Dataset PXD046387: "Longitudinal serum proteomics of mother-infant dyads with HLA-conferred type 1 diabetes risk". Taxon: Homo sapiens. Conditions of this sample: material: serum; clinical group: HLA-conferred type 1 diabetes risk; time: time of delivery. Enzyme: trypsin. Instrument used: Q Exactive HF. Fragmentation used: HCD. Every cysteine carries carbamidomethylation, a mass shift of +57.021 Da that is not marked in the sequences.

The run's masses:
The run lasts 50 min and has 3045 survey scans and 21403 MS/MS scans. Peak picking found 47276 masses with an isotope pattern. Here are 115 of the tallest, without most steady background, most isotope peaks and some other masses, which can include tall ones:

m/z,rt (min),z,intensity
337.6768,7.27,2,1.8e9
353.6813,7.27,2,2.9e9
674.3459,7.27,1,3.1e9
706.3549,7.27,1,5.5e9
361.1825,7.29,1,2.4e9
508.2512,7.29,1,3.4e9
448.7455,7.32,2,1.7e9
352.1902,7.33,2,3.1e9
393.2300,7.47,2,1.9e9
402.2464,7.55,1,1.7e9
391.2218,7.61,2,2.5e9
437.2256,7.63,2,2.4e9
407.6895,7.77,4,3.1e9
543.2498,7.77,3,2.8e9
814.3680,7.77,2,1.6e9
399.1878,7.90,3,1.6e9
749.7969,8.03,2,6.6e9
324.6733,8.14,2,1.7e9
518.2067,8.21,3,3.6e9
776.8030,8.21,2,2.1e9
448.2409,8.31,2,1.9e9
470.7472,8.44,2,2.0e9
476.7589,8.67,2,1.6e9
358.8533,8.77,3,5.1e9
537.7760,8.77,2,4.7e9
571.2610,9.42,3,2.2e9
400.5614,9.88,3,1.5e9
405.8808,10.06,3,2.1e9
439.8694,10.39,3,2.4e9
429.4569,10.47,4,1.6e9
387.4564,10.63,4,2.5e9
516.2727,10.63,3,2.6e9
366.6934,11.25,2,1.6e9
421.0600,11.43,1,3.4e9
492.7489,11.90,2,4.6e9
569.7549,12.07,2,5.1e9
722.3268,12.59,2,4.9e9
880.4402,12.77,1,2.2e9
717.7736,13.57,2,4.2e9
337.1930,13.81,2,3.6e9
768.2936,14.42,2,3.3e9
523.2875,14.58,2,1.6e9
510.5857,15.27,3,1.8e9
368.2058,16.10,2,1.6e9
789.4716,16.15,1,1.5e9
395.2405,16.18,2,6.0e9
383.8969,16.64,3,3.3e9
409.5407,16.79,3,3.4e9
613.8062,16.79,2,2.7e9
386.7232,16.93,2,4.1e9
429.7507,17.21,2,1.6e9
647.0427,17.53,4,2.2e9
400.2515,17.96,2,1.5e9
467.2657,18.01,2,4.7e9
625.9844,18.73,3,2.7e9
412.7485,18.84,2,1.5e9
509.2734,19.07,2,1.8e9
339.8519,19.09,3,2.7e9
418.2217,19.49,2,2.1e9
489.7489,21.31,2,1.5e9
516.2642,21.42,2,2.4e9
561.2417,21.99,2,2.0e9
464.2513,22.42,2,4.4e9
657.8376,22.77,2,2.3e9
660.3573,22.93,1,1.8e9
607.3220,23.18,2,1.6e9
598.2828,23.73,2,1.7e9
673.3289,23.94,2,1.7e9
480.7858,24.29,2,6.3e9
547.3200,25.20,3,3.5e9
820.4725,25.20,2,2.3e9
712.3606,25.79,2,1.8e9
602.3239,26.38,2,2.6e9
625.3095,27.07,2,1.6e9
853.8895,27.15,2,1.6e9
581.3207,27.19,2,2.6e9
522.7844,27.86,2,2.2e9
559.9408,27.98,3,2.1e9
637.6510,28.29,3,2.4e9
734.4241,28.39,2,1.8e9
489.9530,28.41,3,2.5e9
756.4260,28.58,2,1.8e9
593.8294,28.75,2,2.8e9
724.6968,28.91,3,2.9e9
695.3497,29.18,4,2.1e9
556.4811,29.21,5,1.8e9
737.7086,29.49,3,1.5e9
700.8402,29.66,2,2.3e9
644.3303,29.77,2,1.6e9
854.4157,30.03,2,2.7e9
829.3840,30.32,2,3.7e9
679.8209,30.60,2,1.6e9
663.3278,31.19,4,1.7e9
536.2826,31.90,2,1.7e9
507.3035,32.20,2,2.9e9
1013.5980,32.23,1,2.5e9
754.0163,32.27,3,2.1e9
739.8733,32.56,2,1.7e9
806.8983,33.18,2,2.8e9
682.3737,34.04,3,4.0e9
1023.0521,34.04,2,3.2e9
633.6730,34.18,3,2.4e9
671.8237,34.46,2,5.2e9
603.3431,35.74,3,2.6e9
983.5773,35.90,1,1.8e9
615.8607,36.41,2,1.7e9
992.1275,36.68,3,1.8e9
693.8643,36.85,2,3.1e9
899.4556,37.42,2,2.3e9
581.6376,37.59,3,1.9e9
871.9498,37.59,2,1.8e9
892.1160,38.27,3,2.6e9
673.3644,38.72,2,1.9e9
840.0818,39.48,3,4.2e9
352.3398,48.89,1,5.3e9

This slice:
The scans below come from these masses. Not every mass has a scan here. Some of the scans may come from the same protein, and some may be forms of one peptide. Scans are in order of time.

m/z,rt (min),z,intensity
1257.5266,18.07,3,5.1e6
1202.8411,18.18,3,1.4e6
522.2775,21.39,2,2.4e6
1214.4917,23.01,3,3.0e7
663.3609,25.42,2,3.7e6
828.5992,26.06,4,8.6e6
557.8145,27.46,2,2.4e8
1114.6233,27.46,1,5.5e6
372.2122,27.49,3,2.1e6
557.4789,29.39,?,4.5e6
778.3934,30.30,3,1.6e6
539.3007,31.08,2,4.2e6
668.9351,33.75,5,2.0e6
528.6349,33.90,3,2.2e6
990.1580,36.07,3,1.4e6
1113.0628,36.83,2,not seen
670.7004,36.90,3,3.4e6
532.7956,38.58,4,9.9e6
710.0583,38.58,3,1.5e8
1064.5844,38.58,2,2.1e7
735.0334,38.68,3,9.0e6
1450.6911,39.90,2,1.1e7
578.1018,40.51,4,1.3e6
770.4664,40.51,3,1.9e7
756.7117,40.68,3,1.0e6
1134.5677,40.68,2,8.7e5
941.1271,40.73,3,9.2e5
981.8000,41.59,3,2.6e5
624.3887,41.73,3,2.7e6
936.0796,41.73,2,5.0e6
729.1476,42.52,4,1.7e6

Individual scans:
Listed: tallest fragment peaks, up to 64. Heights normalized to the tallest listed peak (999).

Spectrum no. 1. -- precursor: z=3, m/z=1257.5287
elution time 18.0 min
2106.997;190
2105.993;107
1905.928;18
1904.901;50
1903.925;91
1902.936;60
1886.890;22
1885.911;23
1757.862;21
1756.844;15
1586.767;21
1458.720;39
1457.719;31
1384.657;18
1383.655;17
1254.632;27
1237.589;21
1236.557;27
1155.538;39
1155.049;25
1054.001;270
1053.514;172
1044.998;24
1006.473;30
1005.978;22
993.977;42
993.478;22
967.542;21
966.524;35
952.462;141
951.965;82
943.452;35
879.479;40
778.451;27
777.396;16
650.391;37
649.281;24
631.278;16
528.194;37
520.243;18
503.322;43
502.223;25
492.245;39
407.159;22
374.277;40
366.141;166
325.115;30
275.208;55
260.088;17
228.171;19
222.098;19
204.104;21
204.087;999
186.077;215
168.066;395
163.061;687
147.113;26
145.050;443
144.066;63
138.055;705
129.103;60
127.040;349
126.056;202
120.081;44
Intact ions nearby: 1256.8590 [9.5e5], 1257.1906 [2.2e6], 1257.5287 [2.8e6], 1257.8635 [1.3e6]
Potential peptides:
1. FSDGLESNSSTQFEVKK plus an N-glycan near 1867 Da; its composition is open, taking the precursor as the M+1 isotope peak - 90%
From: Complement C4-B (C4B, P0C0L5) (or a close relative)
Peak identities: 120.081 Imm-F | 129.103 y1-18 | 138.055 HexNAc fragment oxonium | 144.066 HexNAc fragment oxonium | 147.113 y1 | 168.066 HexNAc-2H2O oxonium | 186.077 HexNAc-H2O oxonium | 204.087 HexNAc oxonium | 228.171 internal-VK | 260.088 internal-SDG | 275.208 y2 | 366.141 HexHexNAc oxonium | 374.277 y3 | 407.159 b4 | 492.245 a5 | 502.223 b5-18 | 503.322 y4 | 520.243 b5 | 528.194 Hex2HexNAc oxonium | 631.278 b6-18 | 649.281 b6 | 650.391 y5 | 777.396 y14^2 | 778.451 y6 | 879.479 y7 | 951.965 Y0^2 | 952.462 Y0^2 13C | 966.524 y8 | 1053.514 Y1^2 | 1155.049 Y2^2 | 1237.589 y11-17 | 1254.632 y11 | 1383.655 y12 | 1384.657 y12 13C | 1902.936 Y0 | 1903.925 Y0 13C | 2105.993 Y1 | 2106.997 Y1 13C

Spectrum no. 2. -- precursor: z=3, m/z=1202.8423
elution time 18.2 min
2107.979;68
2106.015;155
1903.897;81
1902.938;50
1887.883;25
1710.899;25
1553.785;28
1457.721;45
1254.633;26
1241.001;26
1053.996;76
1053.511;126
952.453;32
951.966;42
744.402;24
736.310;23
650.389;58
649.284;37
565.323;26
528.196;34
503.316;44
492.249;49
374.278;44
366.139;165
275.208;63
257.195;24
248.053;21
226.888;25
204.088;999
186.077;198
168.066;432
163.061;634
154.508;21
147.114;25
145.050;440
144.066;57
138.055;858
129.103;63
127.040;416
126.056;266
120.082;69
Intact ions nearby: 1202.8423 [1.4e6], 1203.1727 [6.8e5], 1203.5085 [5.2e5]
Potential peptides:
1. FSDGLESN[Glycan:HexNAc2Hex8]SSTQFEVKK as its M+1 isotope - 90%
From: Complement C4-B (C4B, P0C0L5) (or a close relative)
Peak identities: 120.082 Imm-F | 129.103 y1-18 | 138.055 HexNAc fragment oxonium | 144.066 HexNAc fragment oxonium | 147.114 y1 | 168.066 HexNAc-2H2O oxonium | 186.077 HexNAc-H2O oxonium | 204.088 HexNAc oxonium | 257.195 y2-18 | 275.208 y2 | 366.139 HexHexNAc oxonium | 374.278 y3 | 503.316 y4 | 528.196 Hex2HexNAc oxonium | 649.284 b6 | 650.389 y5 | 736.310 b7 | 951.966 Y0^2 | 1053.511 Y1^2 | 1254.633 y11 | 1553.785 y14 | 1902.938 Y0 | 2106.015 Y1

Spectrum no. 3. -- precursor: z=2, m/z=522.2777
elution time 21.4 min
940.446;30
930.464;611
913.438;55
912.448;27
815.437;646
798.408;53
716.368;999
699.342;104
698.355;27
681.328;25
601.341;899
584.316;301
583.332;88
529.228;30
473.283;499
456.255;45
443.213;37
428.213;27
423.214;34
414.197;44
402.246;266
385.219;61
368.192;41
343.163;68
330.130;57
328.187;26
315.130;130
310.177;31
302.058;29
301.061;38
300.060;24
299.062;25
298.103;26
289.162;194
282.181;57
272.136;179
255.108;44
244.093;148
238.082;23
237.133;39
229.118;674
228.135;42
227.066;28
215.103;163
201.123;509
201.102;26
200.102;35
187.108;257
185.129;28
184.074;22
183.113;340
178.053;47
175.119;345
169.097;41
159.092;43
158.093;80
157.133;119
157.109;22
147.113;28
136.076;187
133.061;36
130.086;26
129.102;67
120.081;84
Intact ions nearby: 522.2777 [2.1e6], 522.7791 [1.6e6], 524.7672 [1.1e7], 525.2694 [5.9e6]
Potential peptides:
1. LDVDQALNR - 99%
From: Sex hormone-binding globulin (SHBG, P04278)
Peak identities: 157.109 y1-18 | 157.133 internal-AL-28 | 158.093 y1-17 | 175.119 y1 | 185.129 internal-AL | 187.108 internal-DV-28 | 200.102 internal-QA | 201.123 a2 | 215.103 internal-DV | 228.135 internal-LN | 229.118 b2 | 244.093 internal-DQ | 272.136 y2-17 | 289.162 y2 | 310.177 b3-18 | 315.130 internal-DQA | 328.187 b3 | 330.130 internal-DVD | 343.163 internal-VDQ | 385.219 y3-17 | 402.246 y3 | 414.197 internal-VDQA | 428.213 internal-DQAL | 443.213 b4 | 456.255 y4-17 | 473.283 y4 | 584.316 y5-17 | 601.341 y5 | 698.355 y6-18 | 699.342 y6-17 | 716.368 y6 | 798.408 y7-17 | 815.437 y7 | 912.448 y8-18 | 913.438 y8-17 | 930.464 y8

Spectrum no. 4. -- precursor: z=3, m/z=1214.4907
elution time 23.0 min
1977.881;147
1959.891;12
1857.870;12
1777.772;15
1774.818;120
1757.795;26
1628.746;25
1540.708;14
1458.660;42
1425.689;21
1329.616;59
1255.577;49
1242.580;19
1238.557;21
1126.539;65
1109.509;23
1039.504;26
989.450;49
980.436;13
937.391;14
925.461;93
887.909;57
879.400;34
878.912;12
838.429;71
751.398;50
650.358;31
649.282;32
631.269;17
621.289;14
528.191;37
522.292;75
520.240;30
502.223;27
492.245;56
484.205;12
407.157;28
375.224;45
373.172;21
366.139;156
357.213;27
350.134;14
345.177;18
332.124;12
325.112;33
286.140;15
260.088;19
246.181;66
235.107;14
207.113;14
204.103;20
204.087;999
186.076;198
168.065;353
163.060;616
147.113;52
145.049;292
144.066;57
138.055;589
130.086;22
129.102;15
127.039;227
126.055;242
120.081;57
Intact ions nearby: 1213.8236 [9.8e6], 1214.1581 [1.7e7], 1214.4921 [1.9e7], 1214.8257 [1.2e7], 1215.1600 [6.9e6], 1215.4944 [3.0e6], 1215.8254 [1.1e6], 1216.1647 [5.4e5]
Potential peptides:
1. FSDGLESN[Glycan:HexNAc2Hex9]SSTQFEVK as its M+2 isotope - 90%
From: Complement C4-B (C4B, P0C0L5) (or a close relative)
Peak identities: 120.081 Imm-F | 129.102 y1-18 | 130.086 y1-17 | 138.055 HexNAc fragment oxonium | 144.066 HexNAc fragment oxonium | 147.113 y1 | 168.065 HexNAc-2H2O oxonium | 186.076 HexNAc-H2O oxonium | 204.087 HexNAc oxonium | 207.113 a2 | 235.107 b2 | 246.181 y2 | 260.088 internal-SDG | 286.140 internal-DGL | 332.124 b3-18 | 350.134 b3 | 357.213 y3-18 | 366.139 HexHexNAc oxonium | 373.172 internal-SDGL | 375.224 y3 | 407.157 b4 | 492.245 a5 | 520.240 b5 | 522.292 y4 | 528.191 Hex2HexNAc oxonium | 621.289 a6 | 631.269 b6-18 | 649.282 b6 | 751.398 y6 | 838.429 y7 | 887.909 Y0^2 | 925.461 y8 | 937.391 b9 | 989.450 Y1^2 | 1039.504 y9 | 1109.509 y10-17 | 1126.539 y10 | 1238.557 y11-17 | 1255.577 y11 | 1425.689 y13 | 1540.708 y14 | 1774.818 Y0 | 1977.881 Y1

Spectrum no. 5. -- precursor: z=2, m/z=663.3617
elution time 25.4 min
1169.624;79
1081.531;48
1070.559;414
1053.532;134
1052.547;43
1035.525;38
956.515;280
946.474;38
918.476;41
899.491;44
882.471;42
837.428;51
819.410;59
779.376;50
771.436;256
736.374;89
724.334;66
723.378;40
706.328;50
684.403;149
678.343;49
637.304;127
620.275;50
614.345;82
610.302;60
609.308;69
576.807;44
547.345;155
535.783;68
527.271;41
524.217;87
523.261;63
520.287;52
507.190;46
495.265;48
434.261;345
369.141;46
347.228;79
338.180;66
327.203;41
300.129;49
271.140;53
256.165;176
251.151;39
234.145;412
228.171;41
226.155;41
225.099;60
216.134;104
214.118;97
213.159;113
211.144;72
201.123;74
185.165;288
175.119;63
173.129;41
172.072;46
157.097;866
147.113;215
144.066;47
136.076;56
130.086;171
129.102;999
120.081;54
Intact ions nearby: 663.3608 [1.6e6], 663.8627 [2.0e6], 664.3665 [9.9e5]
Potential peptides:
1. [Carbamyl]-LVNGQSHISLSK - 85%
2. anything else - 15%
From: Complement C4-B (C4B, P0C0L5) (or a close relative)
Peak identities: 129.102 a1 | 130.086 y1-17 | 147.113 y1 | 157.097 b1 | 172.072 internal-NG | 173.129 internal-IS-28 | 201.123 internal-IS | 214.118 internal-VN | 216.134 y2-18 | 225.099 internal-SH | 228.171 a2 | 234.145 y2 | 251.151 internal-HI | 256.165 b2 | 271.140 internal-VNG | 300.129 internal-NGQ | 338.180 internal-SHI | 347.228 y3 | 434.261 y4 | 527.271 y10-17^2 | 535.783 y10^2 | 547.345 y5 | 576.807 y11-17^2 | 684.403 y6 | 771.436 y7 | 779.376 b7 | 882.471 y8-17 | 899.491 y8 | 956.515 y9 | 1052.547 y10-18 | 1053.532 y10-17 | 1070.559 y10 | 1169.624 y11

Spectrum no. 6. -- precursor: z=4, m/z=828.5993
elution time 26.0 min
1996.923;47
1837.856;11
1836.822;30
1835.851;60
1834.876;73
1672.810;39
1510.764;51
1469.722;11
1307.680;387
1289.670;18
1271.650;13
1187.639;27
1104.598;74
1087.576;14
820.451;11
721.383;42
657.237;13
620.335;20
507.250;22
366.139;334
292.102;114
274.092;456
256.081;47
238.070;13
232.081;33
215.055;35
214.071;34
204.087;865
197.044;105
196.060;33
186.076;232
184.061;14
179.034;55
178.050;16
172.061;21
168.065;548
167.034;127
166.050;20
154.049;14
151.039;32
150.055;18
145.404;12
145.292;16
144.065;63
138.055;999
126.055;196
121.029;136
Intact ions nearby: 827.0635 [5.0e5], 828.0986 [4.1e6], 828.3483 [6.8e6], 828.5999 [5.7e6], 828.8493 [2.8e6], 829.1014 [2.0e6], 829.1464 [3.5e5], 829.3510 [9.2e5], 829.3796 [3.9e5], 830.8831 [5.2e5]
Potential peptides:
1. GLN[Glycan:HexNAc4Hex5NeuAc2]VTLSSTGR as its M+2 isotope - 90%
From: Complement C4-B (C4B, P0C0L5) (or a close relative)
Peak identities: 138.055 HexNAc fragment oxonium | 144.065 HexNAc fragment oxonium | 168.065 HexNAc-2H2O oxonium | 186.076 HexNAc-H2O oxonium | 204.087 HexNAc oxonium | 274.092 NeuAc-H2O oxonium | 292.102 NeuAc oxonium | 366.139 HexHexNAc oxonium | 507.250 y5 | 620.335 y6 | 657.237 HexHexNAcNeuAc oxonium | 721.383 y7 | 820.451 y8 | 1104.598 Y0 | 1307.680 Y1 | 1510.764 Y2 | 1672.810 Y3 | 1834.876 Y4 | 1996.923 Y5

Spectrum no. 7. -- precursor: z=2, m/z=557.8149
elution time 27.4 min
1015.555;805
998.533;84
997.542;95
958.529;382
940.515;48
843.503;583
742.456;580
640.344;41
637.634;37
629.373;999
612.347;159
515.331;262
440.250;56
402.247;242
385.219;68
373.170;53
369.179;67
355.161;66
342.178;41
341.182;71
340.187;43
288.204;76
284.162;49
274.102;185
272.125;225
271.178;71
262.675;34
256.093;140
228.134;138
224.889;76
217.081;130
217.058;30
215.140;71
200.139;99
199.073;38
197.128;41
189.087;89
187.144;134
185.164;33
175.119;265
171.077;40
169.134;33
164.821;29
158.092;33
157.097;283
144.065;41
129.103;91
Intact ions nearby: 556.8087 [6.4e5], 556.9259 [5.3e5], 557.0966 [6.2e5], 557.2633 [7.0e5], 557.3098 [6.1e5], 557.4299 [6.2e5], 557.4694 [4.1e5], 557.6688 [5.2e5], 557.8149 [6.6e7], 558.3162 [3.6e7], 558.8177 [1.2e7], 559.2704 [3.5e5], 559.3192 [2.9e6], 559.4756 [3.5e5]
Potential peptides:
1. VGDTLNLNLR - 99%
From: Complement C4-B (C4B, P0C0L5) (or a close relative)
Peak identities: 129.103 a2 | 157.097 b2 | 158.092 y1-17 | 175.119 y1 | 187.144 internal-TL-28 | 189.087 internal-DT-28 | 197.128 internal-TL-18 | 199.073 internal-DT-18 | 200.139 internal-LN-28 | 215.140 internal-TL | 217.081 internal-DT | 228.134 internal-LN | 256.093 internal-GDT-18 | 271.178 y2-17 | 272.125 b3 | 274.102 internal-GDT | 288.204 y2 | 342.178 internal-NLN | 355.161 b4-18 | 373.170 b4 | 385.219 y3-17 | 402.247 y3 | 515.331 y4 | 612.347 y5-17 | 629.373 y5 | 742.456 y6 | 843.503 y7 | 940.515 b9 | 958.529 y8 | 997.542 y9-18 | 998.533 y9-17 | 1015.555 y9

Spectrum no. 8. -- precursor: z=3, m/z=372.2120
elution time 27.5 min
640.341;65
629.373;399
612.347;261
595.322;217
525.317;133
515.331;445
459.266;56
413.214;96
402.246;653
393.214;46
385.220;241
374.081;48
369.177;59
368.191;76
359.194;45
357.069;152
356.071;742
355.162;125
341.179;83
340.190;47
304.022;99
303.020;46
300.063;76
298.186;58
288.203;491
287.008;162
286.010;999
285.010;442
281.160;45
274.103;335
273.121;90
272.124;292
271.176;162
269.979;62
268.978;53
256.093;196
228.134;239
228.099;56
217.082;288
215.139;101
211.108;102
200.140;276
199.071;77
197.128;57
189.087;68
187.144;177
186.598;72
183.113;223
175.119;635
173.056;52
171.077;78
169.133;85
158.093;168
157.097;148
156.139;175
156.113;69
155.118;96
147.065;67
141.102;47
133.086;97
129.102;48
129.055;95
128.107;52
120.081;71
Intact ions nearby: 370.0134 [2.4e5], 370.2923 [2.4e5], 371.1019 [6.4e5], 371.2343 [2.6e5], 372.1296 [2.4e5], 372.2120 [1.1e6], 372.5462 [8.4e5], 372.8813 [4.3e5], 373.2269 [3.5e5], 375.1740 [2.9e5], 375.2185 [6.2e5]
Same neutral mass as scan 7, in a different charge state and at about the same time. The peaks in common include that scan's b2, b3, y1, y2, y3, y4 and y5.
Potential peptides:
1. VGDTLNLNLR - 99%
From: Complement C4-B (C4B, P0C0L5) (or a close relative)
Peak identities: 129.102 a2 | 157.097 b2 | 158.093 y1-17 | 175.119 y1 | 256.093 internal-GDT-18 | 271.176 y2-17 | 272.124 b3 | 274.103 internal-GDT | 288.203 y2 | 355.162 b4-18 | 385.220 y3-17 | 402.246 y3 | 515.331 y4 | 612.347 y5-17 | 629.373 y5

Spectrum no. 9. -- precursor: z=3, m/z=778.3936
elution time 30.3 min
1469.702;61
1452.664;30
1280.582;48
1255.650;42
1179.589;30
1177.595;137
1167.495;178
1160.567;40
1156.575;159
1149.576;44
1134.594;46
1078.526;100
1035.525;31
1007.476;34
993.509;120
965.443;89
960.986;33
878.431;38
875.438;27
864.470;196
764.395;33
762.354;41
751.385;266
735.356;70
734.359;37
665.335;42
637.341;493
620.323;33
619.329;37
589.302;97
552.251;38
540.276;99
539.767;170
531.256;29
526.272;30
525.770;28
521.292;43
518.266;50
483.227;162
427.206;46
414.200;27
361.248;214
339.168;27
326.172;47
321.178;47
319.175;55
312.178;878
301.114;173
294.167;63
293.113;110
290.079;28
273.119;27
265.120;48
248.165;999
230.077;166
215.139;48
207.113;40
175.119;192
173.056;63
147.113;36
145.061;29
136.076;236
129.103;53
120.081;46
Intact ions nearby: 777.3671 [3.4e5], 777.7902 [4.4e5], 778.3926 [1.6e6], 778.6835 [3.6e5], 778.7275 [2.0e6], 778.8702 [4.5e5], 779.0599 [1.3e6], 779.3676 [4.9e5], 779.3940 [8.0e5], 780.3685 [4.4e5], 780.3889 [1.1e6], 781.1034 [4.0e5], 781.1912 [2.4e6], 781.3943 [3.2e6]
Potential peptides:
1. [Carbamyl]-EGAIHREELVYELNPLDHR - 90%
From: Complement C4-B (C4B, P0C0L5) (or a close relative)
Peak identities: 136.076 Imm-Y | 145.061 a1 | 173.056 b1 | 175.119 y1 | 230.077 b2 | 265.120 internal-YE-28 | 273.119 a3 | 293.113 internal-YE | 294.167 y2-18 | 301.114 b3 | 312.178 y2 | 319.175 y5^2 | 326.172 internal-PLD | 414.200 b4 | 427.206 y3 | 483.227 b8^2 | 531.256 b9-17^2 | 539.767 b9^2 | 552.251 internal-HREE | 589.302 b10^2 | 619.329 y5-18 | 637.341 y5 | 734.359 y6-17 | 735.356 b12^2 | 751.385 y6 | 864.470 y7 | 965.443 b8 | 993.509 y8 | 1078.526 b9 | 1156.575 y9 | 1160.567 b10-17 | 1177.595 b10 | 1255.650 y10 | 1452.664 b12-17 | 1469.702 b12

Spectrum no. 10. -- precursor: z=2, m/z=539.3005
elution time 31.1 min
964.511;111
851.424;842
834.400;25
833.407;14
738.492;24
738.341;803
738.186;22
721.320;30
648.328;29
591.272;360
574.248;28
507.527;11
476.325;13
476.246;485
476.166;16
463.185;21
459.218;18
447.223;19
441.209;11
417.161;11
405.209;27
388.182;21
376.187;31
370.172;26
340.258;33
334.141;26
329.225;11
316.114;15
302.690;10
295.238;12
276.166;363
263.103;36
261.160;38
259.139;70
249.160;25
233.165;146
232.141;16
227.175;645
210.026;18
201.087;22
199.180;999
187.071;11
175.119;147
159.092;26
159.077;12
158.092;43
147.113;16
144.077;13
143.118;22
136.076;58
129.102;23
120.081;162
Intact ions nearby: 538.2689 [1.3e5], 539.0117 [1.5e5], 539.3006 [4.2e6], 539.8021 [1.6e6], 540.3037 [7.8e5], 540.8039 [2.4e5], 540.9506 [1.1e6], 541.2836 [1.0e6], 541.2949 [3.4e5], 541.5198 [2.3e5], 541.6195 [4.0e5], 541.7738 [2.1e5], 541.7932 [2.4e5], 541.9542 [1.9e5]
Potential peptides:
1. LLLAIM[Dioxidation]ESR - 45%
2. LLLALM[Dioxidation]ESR - 45%
From: Inositol 1,4,5-trisphosphate-gated calcium channel ITPR1 (ITPR1, Q14643) (or a close relative)
Peak identities for the leading candidate: 158.092 y1-17 | 175.119 y1 | 199.180 a2 | 227.175 b2 | 340.258 b3 | 721.320 y6-17 | 738.341 y6 | 833.407 y7-18 | 834.400 y7-17 | 851.424 y7 | 964.511 y8

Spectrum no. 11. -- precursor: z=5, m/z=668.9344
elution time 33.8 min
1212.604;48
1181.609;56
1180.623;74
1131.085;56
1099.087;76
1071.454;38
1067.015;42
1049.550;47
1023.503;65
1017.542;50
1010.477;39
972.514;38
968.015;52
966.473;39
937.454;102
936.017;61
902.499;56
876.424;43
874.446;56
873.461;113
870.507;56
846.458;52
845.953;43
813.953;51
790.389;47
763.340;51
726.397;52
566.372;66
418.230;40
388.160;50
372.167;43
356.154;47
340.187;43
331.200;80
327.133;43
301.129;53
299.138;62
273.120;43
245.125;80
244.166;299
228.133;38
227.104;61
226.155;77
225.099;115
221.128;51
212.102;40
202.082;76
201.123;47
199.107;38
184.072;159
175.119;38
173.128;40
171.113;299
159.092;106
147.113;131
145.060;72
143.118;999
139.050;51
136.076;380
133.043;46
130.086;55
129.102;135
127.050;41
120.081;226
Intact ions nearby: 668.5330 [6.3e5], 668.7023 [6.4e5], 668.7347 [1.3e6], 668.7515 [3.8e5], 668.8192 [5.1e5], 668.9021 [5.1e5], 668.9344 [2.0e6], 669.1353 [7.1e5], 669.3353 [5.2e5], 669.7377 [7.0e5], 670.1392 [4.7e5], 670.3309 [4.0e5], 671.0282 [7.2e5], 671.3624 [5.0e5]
Potential peptides:
1. AVGSGATFSHYYYMILSRGQIVFM[Oxidation]NREPK as its M+2 isotope - 90%
From: Complement C4-B (C4B, P0C0L5) (or a close relative)
Peak identities: 120.081 Imm-F | 127.050 internal-GS-18 | 129.102 y1-18 | 130.086 y1-17 | 136.076 Imm-Y | 143.118 a2 | 145.060 internal-GS | 147.113 y1 | 171.113 b2 | 173.128 internal-LS-28 | 184.072 internal-GSG-18 | 199.107 internal-EP-28 | 201.123 internal-LS | 202.082 internal-GSG | 225.099 internal-SH | 226.155 y2-18 | 227.104 internal-EP | 228.133 b3 | 244.166 y2 | 273.120 internal-GSGA | 299.138 internal-YY-28 | 301.129 internal-HY | 327.133 internal-YY | 372.167 internal-FSH | 388.160 internal-SHY | 790.389 y6 | 813.953 y14-64^2 | 845.953 y14^2 | 846.458 y14^2 13C | 873.461 y7-64 | 902.499 y15^2 | 936.017 y16-64^2 | 937.454 y7 | 968.015 y16^2 | 1049.550 y17^2 | 1099.087 y18-64^2 | 1131.085 y18^2 | 1212.604 y19^2

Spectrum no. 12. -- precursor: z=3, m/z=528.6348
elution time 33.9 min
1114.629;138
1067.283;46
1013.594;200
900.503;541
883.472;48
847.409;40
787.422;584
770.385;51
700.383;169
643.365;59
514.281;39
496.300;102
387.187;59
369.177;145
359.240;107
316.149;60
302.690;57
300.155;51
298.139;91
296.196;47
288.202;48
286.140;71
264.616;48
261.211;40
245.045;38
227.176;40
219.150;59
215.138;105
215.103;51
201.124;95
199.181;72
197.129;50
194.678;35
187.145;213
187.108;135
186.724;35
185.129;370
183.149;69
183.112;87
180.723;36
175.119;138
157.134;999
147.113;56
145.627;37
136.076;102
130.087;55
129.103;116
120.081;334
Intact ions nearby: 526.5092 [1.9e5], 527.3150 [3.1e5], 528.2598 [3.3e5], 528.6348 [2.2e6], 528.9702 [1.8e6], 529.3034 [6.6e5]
Potential peptides:
1. AIADVTLLSGFHALR - 99%
From: Complement C4-B (C4B, P0C0L5) (or a close relative)
Peak identities: 120.081 Imm-F | 157.134 a2 | 175.119 y1 | 183.112 internal-VT-18 | 185.129 b2 | 187.108 internal-DV-28 | 187.145 internal-TL-28 | 197.129 internal-TL-18 | 199.181 internal-LL-28 | 201.124 internal-VT | 215.103 internal-DV | 215.138 internal-TL | 227.176 internal-LL | 286.140 internal-ADV | 288.202 y2 | 298.139 internal-DVT-18 | 300.155 internal-IAD | 316.149 internal-DVT | 359.240 y3 | 387.187 internal-ADVT | 496.300 y4 | 643.365 y5 | 700.383 y6 | 770.385 y7-17 | 787.422 y7 | 883.472 y8-17 | 900.503 y8 | 1013.594 y9 | 1114.629 y10

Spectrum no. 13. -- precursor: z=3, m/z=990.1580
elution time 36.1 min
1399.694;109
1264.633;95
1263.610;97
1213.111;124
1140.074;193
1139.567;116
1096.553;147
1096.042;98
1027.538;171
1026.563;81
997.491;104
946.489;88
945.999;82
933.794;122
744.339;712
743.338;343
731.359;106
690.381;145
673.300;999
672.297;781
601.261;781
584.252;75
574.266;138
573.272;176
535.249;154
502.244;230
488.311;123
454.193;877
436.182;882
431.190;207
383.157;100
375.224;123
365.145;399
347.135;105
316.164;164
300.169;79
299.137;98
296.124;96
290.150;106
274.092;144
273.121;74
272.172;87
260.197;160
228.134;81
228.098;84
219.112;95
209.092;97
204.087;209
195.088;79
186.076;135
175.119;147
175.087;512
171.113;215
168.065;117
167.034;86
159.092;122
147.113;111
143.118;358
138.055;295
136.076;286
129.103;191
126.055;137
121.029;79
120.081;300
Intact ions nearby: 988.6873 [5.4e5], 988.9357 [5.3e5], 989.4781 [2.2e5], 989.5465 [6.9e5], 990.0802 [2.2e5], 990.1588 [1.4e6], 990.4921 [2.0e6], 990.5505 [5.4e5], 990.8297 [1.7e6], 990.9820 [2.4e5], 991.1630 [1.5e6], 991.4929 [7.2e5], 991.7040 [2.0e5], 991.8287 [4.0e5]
Potential peptides:
1. AVGSGATFSHYYYMILSRGQIVFMNR - 90%
From: Complement C4-B (C4B, P0C0L5) (or a close relative)
Peak identities: 120.081 Imm-F | 136.076 Imm-Y | 143.118 a2 | 171.113 b2 | 175.119 y1 | 228.134 b3 | 945.999 y15^2 | 1027.538 y16^2 | 1096.042 y17^2 | 1096.553 y17^2 13C | 1139.567 y18^2 | 1140.074 y18^2 13C | 1213.111 y19^2 | 1263.610 y20^2 | 1399.694 y24^2

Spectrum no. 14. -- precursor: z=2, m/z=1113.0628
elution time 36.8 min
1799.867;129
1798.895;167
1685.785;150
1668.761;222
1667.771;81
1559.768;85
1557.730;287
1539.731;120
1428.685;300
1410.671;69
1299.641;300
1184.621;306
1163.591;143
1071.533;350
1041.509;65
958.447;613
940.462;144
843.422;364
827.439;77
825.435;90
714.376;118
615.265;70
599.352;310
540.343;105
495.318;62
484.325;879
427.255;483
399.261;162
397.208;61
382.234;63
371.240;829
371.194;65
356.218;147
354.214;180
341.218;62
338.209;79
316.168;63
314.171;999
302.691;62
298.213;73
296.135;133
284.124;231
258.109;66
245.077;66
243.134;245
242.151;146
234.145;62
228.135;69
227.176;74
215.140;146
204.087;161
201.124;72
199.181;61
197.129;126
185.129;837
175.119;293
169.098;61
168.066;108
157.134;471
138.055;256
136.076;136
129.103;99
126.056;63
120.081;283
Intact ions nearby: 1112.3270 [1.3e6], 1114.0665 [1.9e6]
Potential peptides:
1. ALEILQEEDLIDEDDIPVR - 99%
From: Complement C4-B (C4B, P0C0L5) (or a close relative)
Peak identities: 157.134 a2 | 175.119 y1 | 185.129 b2 | 197.129 internal-PV | 199.181 internal-IL-28 | 215.140 internal-LE-28 | 227.176 internal-IL | 242.151 internal-LQ | 243.134 internal-LE | 245.077 internal-ED | 258.109 internal-QE | 314.171 b3 | 338.209 internal-LEI-18 | 354.214 y3-17 | 356.218 internal-LEI | 371.194 internal-LQE | 371.240 y3 | 399.261 a4 | 427.255 b4 | 484.325 y4 | 540.343 b5 | 599.352 y5 | 714.376 y6 | 843.422 y7 | 958.447 y8 | 1041.509 b9 | 1071.533 y9 | 1184.621 y10 | 1299.641 y11 | 1410.671 y12-18 | 1428.685 y12 | 1539.731 y13-18 | 1557.730 y13 | 1667.771 y14-18 | 1668.761 y14-17 | 1685.785 y14

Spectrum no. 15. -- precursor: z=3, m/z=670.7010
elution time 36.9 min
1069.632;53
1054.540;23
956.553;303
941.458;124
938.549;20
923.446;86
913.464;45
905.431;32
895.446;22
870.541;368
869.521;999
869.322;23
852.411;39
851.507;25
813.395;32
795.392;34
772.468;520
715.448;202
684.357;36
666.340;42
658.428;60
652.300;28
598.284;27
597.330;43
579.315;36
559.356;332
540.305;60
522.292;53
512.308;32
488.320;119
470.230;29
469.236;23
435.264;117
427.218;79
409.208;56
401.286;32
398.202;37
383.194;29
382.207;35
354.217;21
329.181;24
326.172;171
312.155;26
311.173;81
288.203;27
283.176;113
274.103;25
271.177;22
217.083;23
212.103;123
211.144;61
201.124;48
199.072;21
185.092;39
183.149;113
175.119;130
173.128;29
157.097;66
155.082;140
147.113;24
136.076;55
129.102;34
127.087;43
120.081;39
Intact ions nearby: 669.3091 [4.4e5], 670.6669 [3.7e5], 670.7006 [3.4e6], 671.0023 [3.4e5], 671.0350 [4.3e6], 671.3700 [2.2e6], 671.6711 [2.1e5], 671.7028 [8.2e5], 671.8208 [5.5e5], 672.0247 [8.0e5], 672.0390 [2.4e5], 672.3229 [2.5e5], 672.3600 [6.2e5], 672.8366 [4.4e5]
Potential peptides:
1. PLDTLGSEGALSPGGVASLLR - 99%
From: Complement C4-B (C4B, P0C0L5) (or a close relative)
Peak identities: 127.087 internal-PG-28 | 129.102 internal-GV-28 | 155.082 internal-PG | 157.097 internal-GV | 173.128 internal-LS-28 | 175.119 y1 | 183.149 a2 | 185.092 internal-SP | 199.072 internal-DT-18 | 201.124 internal-LS | 211.144 b2 | 212.103 internal-PGG | 217.083 internal-DT | 271.177 y2-17 | 274.103 internal-GSE | 288.203 y2 | 311.173 internal-PGGV | 326.172 b3 | 329.181 internal-GALS | 382.207 internal-PGGVA | 401.286 y3 | 409.208 b4-18 | 427.218 b4 | 435.264 y9^2 | 488.320 y4 | 512.308 a5 | 522.292 b5-18 | 540.305 b5 | 559.356 y5 | 579.315 b6-18 | 597.330 b6 | 658.428 y6 | 666.340 b7-18 | 684.357 b7 | 715.448 y7 | 772.468 y8 | 795.392 b8-18 | 813.395 b8 | 851.507 y9-18 | 852.411 b9-18 | 869.521 y9 | 913.464 a10 | 923.446 b10-18 | 938.549 y10-18 | 941.458 b10 | 956.553 y10 | 1054.540 b11 | 1069.632 y11

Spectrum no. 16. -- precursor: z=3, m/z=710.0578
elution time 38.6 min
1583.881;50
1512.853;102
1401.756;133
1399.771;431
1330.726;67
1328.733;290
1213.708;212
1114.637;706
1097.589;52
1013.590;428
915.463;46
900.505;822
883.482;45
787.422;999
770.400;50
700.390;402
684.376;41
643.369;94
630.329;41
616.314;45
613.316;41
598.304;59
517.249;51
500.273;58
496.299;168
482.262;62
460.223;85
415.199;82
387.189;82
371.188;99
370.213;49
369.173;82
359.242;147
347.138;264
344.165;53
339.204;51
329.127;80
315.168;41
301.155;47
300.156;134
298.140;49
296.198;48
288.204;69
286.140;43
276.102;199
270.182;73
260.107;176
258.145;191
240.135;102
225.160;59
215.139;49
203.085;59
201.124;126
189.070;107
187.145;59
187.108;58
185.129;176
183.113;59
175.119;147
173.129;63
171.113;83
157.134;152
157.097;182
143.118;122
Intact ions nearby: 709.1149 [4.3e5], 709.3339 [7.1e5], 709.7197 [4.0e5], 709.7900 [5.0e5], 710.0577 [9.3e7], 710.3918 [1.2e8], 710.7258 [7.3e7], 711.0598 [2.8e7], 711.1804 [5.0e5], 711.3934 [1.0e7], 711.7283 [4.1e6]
Relative to scan 12, the neutral mass is about 544.27 Da heavier. Shared peaks include scan 12's y3, y4, y5, y6, y7, y8, y9 and y10.
Potential peptides:
1. VGLSGMAIADVTLLSGFHALR - 99%
From: Complement C4-B (C4B, P0C0L5) (or a close relative)
Peak identities: 143.118 internal-GL-28 | 157.097 b2 | 157.134 internal-AI-28 | 171.113 internal-GL | 173.129 internal-LS-28 | 175.119 y1 | 183.113 internal-LS-18 | 185.129 internal-AI | 187.145 internal-TL-28 | 189.070 internal-GM | 201.124 internal-LS | 203.085 internal-MA | 215.139 internal-TL | 240.135 internal-GLS-18 | 258.145 internal-GLS | 260.107 internal-GMA | 270.182 b3 | 276.102 internal-SGM | 286.140 internal-ADV | 288.204 y2 | 300.156 internal-IAD | 315.168 internal-GLSG | 339.204 b4-18 | 347.138 internal-SGMA | 359.242 y3 | 387.189 internal-ADVT | 496.299 y4 | 598.304 b7-18 | 616.314 b7 | 643.369 y5 | 700.390 y6 | 770.400 y7-17 | 787.422 y7 | 883.482 y8-17 | 900.505 y8 | 915.463 b10 | 1013.590 y9 | 1114.637 y10 | 1213.708 y11 | 1328.733 y12 | 1399.771 y13 | 1512.853 y14 | 1583.881 y15

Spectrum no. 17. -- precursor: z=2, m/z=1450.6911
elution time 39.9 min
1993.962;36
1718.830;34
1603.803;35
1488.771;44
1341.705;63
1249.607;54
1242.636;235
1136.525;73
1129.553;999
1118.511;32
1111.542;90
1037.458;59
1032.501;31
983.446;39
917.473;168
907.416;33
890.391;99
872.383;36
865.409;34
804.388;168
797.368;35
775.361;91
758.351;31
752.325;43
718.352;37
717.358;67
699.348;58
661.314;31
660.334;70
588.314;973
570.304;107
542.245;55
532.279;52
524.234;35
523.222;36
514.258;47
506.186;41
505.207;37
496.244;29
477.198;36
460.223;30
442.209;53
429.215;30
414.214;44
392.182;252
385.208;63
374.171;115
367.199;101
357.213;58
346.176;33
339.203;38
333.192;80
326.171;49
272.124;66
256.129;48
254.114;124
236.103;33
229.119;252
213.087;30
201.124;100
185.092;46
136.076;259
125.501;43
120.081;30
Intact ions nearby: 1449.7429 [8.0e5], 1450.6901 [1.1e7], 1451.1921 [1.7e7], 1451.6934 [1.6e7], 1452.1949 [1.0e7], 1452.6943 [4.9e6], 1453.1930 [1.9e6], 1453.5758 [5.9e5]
Potential peptides:
1. EVYMPSSIFQDDFVIPDISEPGTWK - 99%
From: Complement C4-B (C4B, P0C0L5) (or a close relative)
Peak identities: 120.081 Imm-F | 136.076 Imm-Y | 185.092 internal-PS | 201.124 a2 | 213.087 internal-PD | 229.119 b2 | 254.114 internal-PSS-18 | 256.129 internal-PGT | 272.124 internal-PSS | 326.171 internal-IPD | 333.192 y2 | 374.171 b3-18 | 385.208 internal-PSSI | 392.182 b3 | 442.209 internal-PGTW | 477.198 internal-DDFV | 505.207 b4-18 | 506.186 internal-FQDD | 523.222 b4 | 532.279 internal-PSSIF | 542.245 internal-PDISE | 570.304 y5-18 | 588.314 y5 | 660.334 internal-PSSIFQ | 699.348 y6-18 | 717.358 y6 | 804.388 y7 | 907.416 b8 | 917.473 y8 | 1032.501 y9 | 1111.542 y10-18 | 1129.553 y10 | 1242.636 y11 | 1341.705 y12 | 1488.771 y13 | 1603.803 y14 | 1718.830 y15 | 1993.962 y17

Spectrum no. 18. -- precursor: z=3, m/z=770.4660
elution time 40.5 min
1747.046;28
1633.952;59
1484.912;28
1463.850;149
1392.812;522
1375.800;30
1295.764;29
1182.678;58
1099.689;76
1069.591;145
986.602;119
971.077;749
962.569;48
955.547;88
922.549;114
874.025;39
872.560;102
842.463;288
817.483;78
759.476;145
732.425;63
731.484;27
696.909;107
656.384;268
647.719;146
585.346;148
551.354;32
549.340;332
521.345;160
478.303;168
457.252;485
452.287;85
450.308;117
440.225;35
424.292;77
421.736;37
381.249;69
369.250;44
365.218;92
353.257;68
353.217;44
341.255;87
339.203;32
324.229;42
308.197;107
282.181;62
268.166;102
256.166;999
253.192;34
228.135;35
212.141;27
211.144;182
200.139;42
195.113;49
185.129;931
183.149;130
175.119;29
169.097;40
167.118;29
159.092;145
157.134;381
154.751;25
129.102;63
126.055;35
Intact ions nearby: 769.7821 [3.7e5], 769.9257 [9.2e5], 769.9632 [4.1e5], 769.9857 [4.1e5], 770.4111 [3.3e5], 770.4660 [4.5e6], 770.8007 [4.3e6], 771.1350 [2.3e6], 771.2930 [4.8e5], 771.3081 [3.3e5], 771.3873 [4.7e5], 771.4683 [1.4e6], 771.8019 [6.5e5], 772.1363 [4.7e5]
Potential peptides:
1. ALALPPLGLAPLLNLWAKPQGR - 99%
From: Sex hormone-binding globulin (SHBG, P04278)
Peak identities: 157.134 a2 | 159.092 Imm-W | 167.118 b2-18 | 169.097 internal-AP | 175.119 y1 | 183.149 internal-LP-28 | 185.129 b2 | 195.113 internal-PP | 200.139 internal-AK | 211.144 internal-LP | 228.135 internal-LN | 256.166 b3 | 268.166 internal-PLG | 282.181 internal-ALP | 308.197 internal-LPP | 324.229 internal-PLL | 339.203 internal-GLAP | 341.255 a4 | 365.218 internal-PPLG | 369.250 b4 | 381.249 internal-PLGL | 421.736 y7^2 | 440.225 y4-17 | 452.287 internal-PLGLA | 457.252 y4 | 478.303 internal-PPLGL | 549.340 internal-PPLGLA | 551.354 internal-PLLNL | 585.346 y5 | 656.384 y6 | 696.909 y12^2 | 732.425 y13^2 | 817.483 y15^2 | 842.463 y7 | 874.025 y16^2 | 922.549 y17^2 | 955.547 y8 | 962.569 y18-17^2 | 971.077 y18^2 | 1069.591 y9 | 1182.678 y10 | 1295.764 y11 | 1392.812 y12 | 1463.850 y13 | 1633.952 y15 | 1747.046 y16

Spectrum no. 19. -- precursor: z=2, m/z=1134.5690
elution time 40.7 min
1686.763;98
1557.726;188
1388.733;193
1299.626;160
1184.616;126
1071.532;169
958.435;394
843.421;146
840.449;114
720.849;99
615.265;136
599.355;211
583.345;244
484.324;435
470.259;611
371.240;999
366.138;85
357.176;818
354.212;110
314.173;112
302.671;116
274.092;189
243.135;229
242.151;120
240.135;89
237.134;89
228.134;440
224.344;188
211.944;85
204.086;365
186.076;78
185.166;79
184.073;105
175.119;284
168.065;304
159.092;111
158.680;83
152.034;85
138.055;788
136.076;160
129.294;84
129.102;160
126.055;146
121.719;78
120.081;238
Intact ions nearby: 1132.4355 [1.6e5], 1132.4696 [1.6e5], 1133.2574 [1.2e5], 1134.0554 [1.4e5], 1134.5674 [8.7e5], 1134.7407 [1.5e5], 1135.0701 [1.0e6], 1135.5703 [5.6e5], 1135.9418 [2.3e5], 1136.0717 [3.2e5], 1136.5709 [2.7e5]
Against scan 14, this peptide measures about 43.01 Da heavier. Shared peaks include scan 14's y1, y3, y4, y5, y7, y9, y10 and y13. Moved by the same mass: scan 14's b2 to 228.134, b3 to 357.176, b4 to 470.259, b5 to 583.345.
Potential peptides:
1. [Carbamyl]-ALEILQEEDLIDEDDIPVR - 90%
From: Complement C4-B (C4B, P0C0L5) (or a close relative)
Peak identities: 175.119 y1 | 228.134 b2 | 242.151 internal-LQ | 243.135 internal-LE | 354.212 y3-17 | 357.176 b3 | 371.240 y3 | 470.259 b4 | 484.324 y4 | 583.345 b5 | 599.355 y5 | 840.449 b7 | 843.421 y7 | 1071.532 y9 | 1184.616 y10 | 1557.726 y13

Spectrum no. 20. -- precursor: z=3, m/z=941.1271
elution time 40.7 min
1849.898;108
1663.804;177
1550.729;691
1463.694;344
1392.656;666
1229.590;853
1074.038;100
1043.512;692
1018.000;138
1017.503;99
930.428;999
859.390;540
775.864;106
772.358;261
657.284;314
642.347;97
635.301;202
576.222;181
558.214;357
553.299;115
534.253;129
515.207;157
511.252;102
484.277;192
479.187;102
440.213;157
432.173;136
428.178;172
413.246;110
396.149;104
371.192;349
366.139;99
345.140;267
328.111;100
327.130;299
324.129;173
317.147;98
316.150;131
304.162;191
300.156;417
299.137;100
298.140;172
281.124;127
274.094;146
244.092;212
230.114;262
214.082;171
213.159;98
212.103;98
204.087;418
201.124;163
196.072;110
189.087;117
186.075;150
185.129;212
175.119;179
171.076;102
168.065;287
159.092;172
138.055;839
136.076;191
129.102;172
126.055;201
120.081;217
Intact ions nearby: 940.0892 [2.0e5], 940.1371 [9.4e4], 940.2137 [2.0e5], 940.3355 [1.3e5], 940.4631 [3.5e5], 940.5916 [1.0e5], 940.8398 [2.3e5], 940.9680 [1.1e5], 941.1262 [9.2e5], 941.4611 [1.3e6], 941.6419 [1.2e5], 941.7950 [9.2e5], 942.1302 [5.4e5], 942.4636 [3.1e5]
Potential peptides: none found

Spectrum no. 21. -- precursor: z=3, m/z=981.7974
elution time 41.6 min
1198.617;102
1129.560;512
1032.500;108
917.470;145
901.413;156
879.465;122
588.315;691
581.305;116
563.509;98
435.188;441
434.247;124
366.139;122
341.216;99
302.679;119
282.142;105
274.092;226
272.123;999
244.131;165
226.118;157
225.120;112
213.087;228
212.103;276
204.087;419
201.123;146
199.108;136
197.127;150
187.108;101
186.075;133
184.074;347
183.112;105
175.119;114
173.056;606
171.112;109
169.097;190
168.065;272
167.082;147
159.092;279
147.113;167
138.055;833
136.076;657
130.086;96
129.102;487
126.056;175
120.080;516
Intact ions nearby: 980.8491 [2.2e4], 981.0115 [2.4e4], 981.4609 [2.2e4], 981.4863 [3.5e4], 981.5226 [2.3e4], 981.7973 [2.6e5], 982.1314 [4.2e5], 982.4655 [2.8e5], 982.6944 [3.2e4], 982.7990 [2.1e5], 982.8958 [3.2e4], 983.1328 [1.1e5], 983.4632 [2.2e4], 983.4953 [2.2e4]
Potential peptides:
1. [Carbamyl]-EVYMPSSIFQDDFVIPDISEPGTWK - 40%
2. anything else - 60%
From: Complement C4-B (C4B, P0C0L5) (or a close relative), if the peptide is right
Peak identities: 120.080 Imm-F | 129.102 y1-18 | 130.086 y1-17 | 136.076 Imm-Y | 147.113 y1 | 159.092 Imm-W | 173.056 b1 | 183.112 internal-SI-18 | 201.123 internal-SI | 213.087 internal-PD | 244.131 a2 | 272.123 b2 | 435.188 b3 | 588.315 y5 | 917.470 y8 | 1032.500 y9 | 1129.560 y10

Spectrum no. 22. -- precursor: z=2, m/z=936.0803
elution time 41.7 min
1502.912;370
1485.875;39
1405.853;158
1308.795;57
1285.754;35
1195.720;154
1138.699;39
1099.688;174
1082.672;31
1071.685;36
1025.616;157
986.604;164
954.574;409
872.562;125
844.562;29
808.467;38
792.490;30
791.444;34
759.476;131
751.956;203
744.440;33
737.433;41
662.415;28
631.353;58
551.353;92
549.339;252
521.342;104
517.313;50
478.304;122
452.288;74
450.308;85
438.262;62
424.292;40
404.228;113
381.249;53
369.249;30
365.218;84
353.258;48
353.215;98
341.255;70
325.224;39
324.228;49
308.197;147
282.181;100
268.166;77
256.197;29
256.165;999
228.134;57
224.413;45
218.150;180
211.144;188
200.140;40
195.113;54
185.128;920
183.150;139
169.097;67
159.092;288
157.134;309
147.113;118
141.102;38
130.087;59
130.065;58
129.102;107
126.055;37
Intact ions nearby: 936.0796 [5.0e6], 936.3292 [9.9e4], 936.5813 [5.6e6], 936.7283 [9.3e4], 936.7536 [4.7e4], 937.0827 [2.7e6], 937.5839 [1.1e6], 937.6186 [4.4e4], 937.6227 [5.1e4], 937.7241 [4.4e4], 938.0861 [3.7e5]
Compared with scan 18, the neutral mass is about 438.23 Da lighter. Recurring here: that scan's b2, b3 and b4. Moved by the same mass: scan 18's y5 to 147.113 (y1 here), y6 to 218.150 (y2 here), y7 to 404.228 (y3 here), y8 to 517.313 (y4 here), y9 to 631.353 (y5 here).
Potential peptides:
1. ALALPPLGLAPLLNLWAK - 99%
From: Sex hormone-binding globulin (SHBG, P04278)
Peak identities: 129.102 y1-18 | 130.087 y1-17 | 141.102 internal-AP-28 | 147.113 y1 | 157.134 a2 | 159.092 Imm-W | 169.097 internal-AP | 183.150 internal-LP-28 | 185.128 b2 | 195.113 internal-PP | 200.140 y2-18 | 211.144 internal-LP | 218.150 y2 | 228.134 internal-LN | 256.165 b3 | 268.166 internal-PLG | 282.181 internal-ALP | 308.197 internal-LPP | 324.228 internal-PLL | 341.255 a4 | 365.218 internal-PPLG | 369.249 b4 | 381.249 internal-PLGL | 404.228 y3 | 452.288 internal-PLGLA | 478.304 internal-PPLGL | 517.313 y4 | 549.339 internal-PPLGLA | 551.353 internal-PLLNL | 631.353 y5 | 737.433 internal-PLLNLW | 744.440 y6 | 751.956 y14^2 | 954.574 y8 | 1025.616 y9 | 1138.699 y10 | 1195.720 y11 | 1308.795 y12 | 1405.853 y13 | 1485.875 y14-17 | 1502.912 y14

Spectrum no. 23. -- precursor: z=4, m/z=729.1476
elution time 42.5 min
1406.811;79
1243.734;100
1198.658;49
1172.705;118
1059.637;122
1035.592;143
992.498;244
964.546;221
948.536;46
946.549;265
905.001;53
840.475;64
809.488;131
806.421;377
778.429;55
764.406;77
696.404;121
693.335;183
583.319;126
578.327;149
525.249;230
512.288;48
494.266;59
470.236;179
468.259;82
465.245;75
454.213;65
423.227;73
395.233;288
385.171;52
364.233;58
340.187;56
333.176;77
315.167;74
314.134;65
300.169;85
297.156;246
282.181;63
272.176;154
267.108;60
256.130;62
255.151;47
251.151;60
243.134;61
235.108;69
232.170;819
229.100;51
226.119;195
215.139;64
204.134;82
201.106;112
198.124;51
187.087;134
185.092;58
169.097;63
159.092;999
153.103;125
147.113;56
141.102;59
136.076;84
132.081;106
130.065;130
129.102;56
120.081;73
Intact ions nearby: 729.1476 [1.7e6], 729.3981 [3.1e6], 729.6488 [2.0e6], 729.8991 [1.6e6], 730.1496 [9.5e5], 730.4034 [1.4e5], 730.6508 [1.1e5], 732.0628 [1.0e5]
Potential peptides:
1. PMPQAPALWIETTAYALLHLLLHEGK - 99%
From: Complement C4-B (C4B, P0C0L5) (or a close relative)
Peak identities: 129.102 y1-18 | 136.076 Imm-Y | 141.102 internal-AP-28 | 147.113 y1 | 159.092 Imm-W | 169.097 internal-AP | 198.124 internal-PQ-28 | 201.106 a2 | 204.134 y2 | 215.139 internal-IE-28 | 226.119 internal-PQ | 229.100 b2 | 235.108 internal-AY | 243.134 internal-IE | 251.151 internal-LH | 267.108 internal-HE | 272.176 internal-LW-28 | 282.181 internal-PAL | 297.156 internal-PQA | 300.169 internal-LW | 315.167 y3-18 | 333.176 y3 | 340.187 y6-17^2 | 364.233 internal-LLH | 454.213 b4 | 465.245 internal-PQAPA | 468.259 internal-PALW | 470.236 y4 | 525.249 b5 | 578.327 internal-PQAPAL | 583.319 y5 | 693.335 b7 | 696.404 y6 | 778.429 a8 | 806.421 b8 | 809.488 y7 | 840.475 y15^2 | 905.001 y16^2 | 946.549 y8 | 992.498 b9 | 1059.637 y9 | 1172.705 y10 | 1406.811 y12

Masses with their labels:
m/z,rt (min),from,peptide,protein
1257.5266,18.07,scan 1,"FSDGLESNSSTQFEVKK plus an N-glycan near 1867 Da; its composition is open, taking the precursor as the M+1 isotope peak",C4B (or a close relative)
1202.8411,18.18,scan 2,FSDGLESN[Glycan:HexNAc2Hex8]SSTQFEVKK as its M+1 isotope,C4B (or a close relative)
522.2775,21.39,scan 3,LDVDQALNR,SHBG
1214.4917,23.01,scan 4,FSDGLESN[Glycan:HexNAc2Hex9]SSTQFEVK as its M+2 isotope,C4B (or a close relative)
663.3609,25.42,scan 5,[Carbamyl]-LVNGQSHISLSK,C4B (or a close relative)
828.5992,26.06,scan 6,GLN[Glycan:HexNAc4Hex5NeuAc2]VTLSSTGR as its M+2 isotope,C4B (or a close relative)
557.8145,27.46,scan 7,VGDTLNLNLR,C4B (or a close relative)
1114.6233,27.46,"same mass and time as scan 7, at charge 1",VGDTLNLNLR,C4B (or a close relative)
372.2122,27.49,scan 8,VGDTLNLNLR,C4B (or a close relative)
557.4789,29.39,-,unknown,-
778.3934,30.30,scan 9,[Carbamyl]-EGAIHREELVYELNPLDHR,C4B (or a close relative)
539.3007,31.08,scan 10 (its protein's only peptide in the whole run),LLLAIM[Dioxidation]ESR (I or L uncertain),ITPR1 (or a close relative) (rests on one peptide)
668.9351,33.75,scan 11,AVGSGATFSHYYYMILSRGQIVFM[Oxidation]NREPK as its M+2 isotope,C4B (or a close relative)
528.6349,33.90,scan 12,AIADVTLLSGFHALR,C4B (or a close relative)
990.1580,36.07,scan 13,AVGSGATFSHYYYMILSRGQIVFMNR,C4B (or a close relative)
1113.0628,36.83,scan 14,ALEILQEEDLIDEDDIPVR,C4B (or a close relative)
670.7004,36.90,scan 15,PLDTLGSEGALSPGGVASLLR,C4B (or a close relative)
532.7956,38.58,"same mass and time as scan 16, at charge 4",VGLSGMAIADVTLLSGFHALR,C4B (or a close relative)
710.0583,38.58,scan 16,VGLSGMAIADVTLLSGFHALR,C4B (or a close relative)
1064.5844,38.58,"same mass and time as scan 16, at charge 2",VGLSGMAIADVTLLSGFHALR,C4B (or a close relative)
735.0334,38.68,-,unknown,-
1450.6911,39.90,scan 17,EVYMPSSIFQDDFVIPDISEPGTWK,C4B (or a close relative)
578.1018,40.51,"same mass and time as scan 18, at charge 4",ALALPPLGLAPLLNLWAKPQGR,SHBG
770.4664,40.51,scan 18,ALALPPLGLAPLLNLWAKPQGR,SHBG
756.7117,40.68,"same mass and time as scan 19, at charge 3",[Carbamyl]-ALEILQEEDLIDEDDIPVR,C4B (or a close relative)
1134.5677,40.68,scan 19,[Carbamyl]-ALEILQEEDLIDEDDIPVR,C4B (or a close relative)
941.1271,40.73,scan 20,unknown,-
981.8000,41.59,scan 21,[Carbamyl]-EVYMPSSIFQDDFVIPDISEPGTWK (only a guess),"C4B (or a close relative), if the peptide is right"
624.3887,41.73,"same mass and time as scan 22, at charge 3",ALALPPLGLAPLLNLWAK,SHBG
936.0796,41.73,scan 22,ALALPPLGLAPLLNLWAK,SHBG
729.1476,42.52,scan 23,PMPQAPALWIETTAYALLHLLLHEGK,C4B (or a close relative)

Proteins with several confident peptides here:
- Scans 1, 2, 4, 5, 6, 7, 8, 9, 11, 12, 13, 14, 15, 16, 17, 19 and 23: 14 peptides of Complement C4-B (C4B, P0C0L5). These scans cover residues 190-214, 219-235, 305-316, 485-523, 757-775, 936-954, 985-1005, 1253-1278, 1326-1336 and 1478-1498 of its 1744 residues. Each could also come from a close relative. Scan 21 may belong here too.
- Scans 3, 18 and 22: 3 peptides of Sex hormone-binding globulin (SHBG, P04278). These scans cover residues 325-346 and 373-381 of its 402 residues.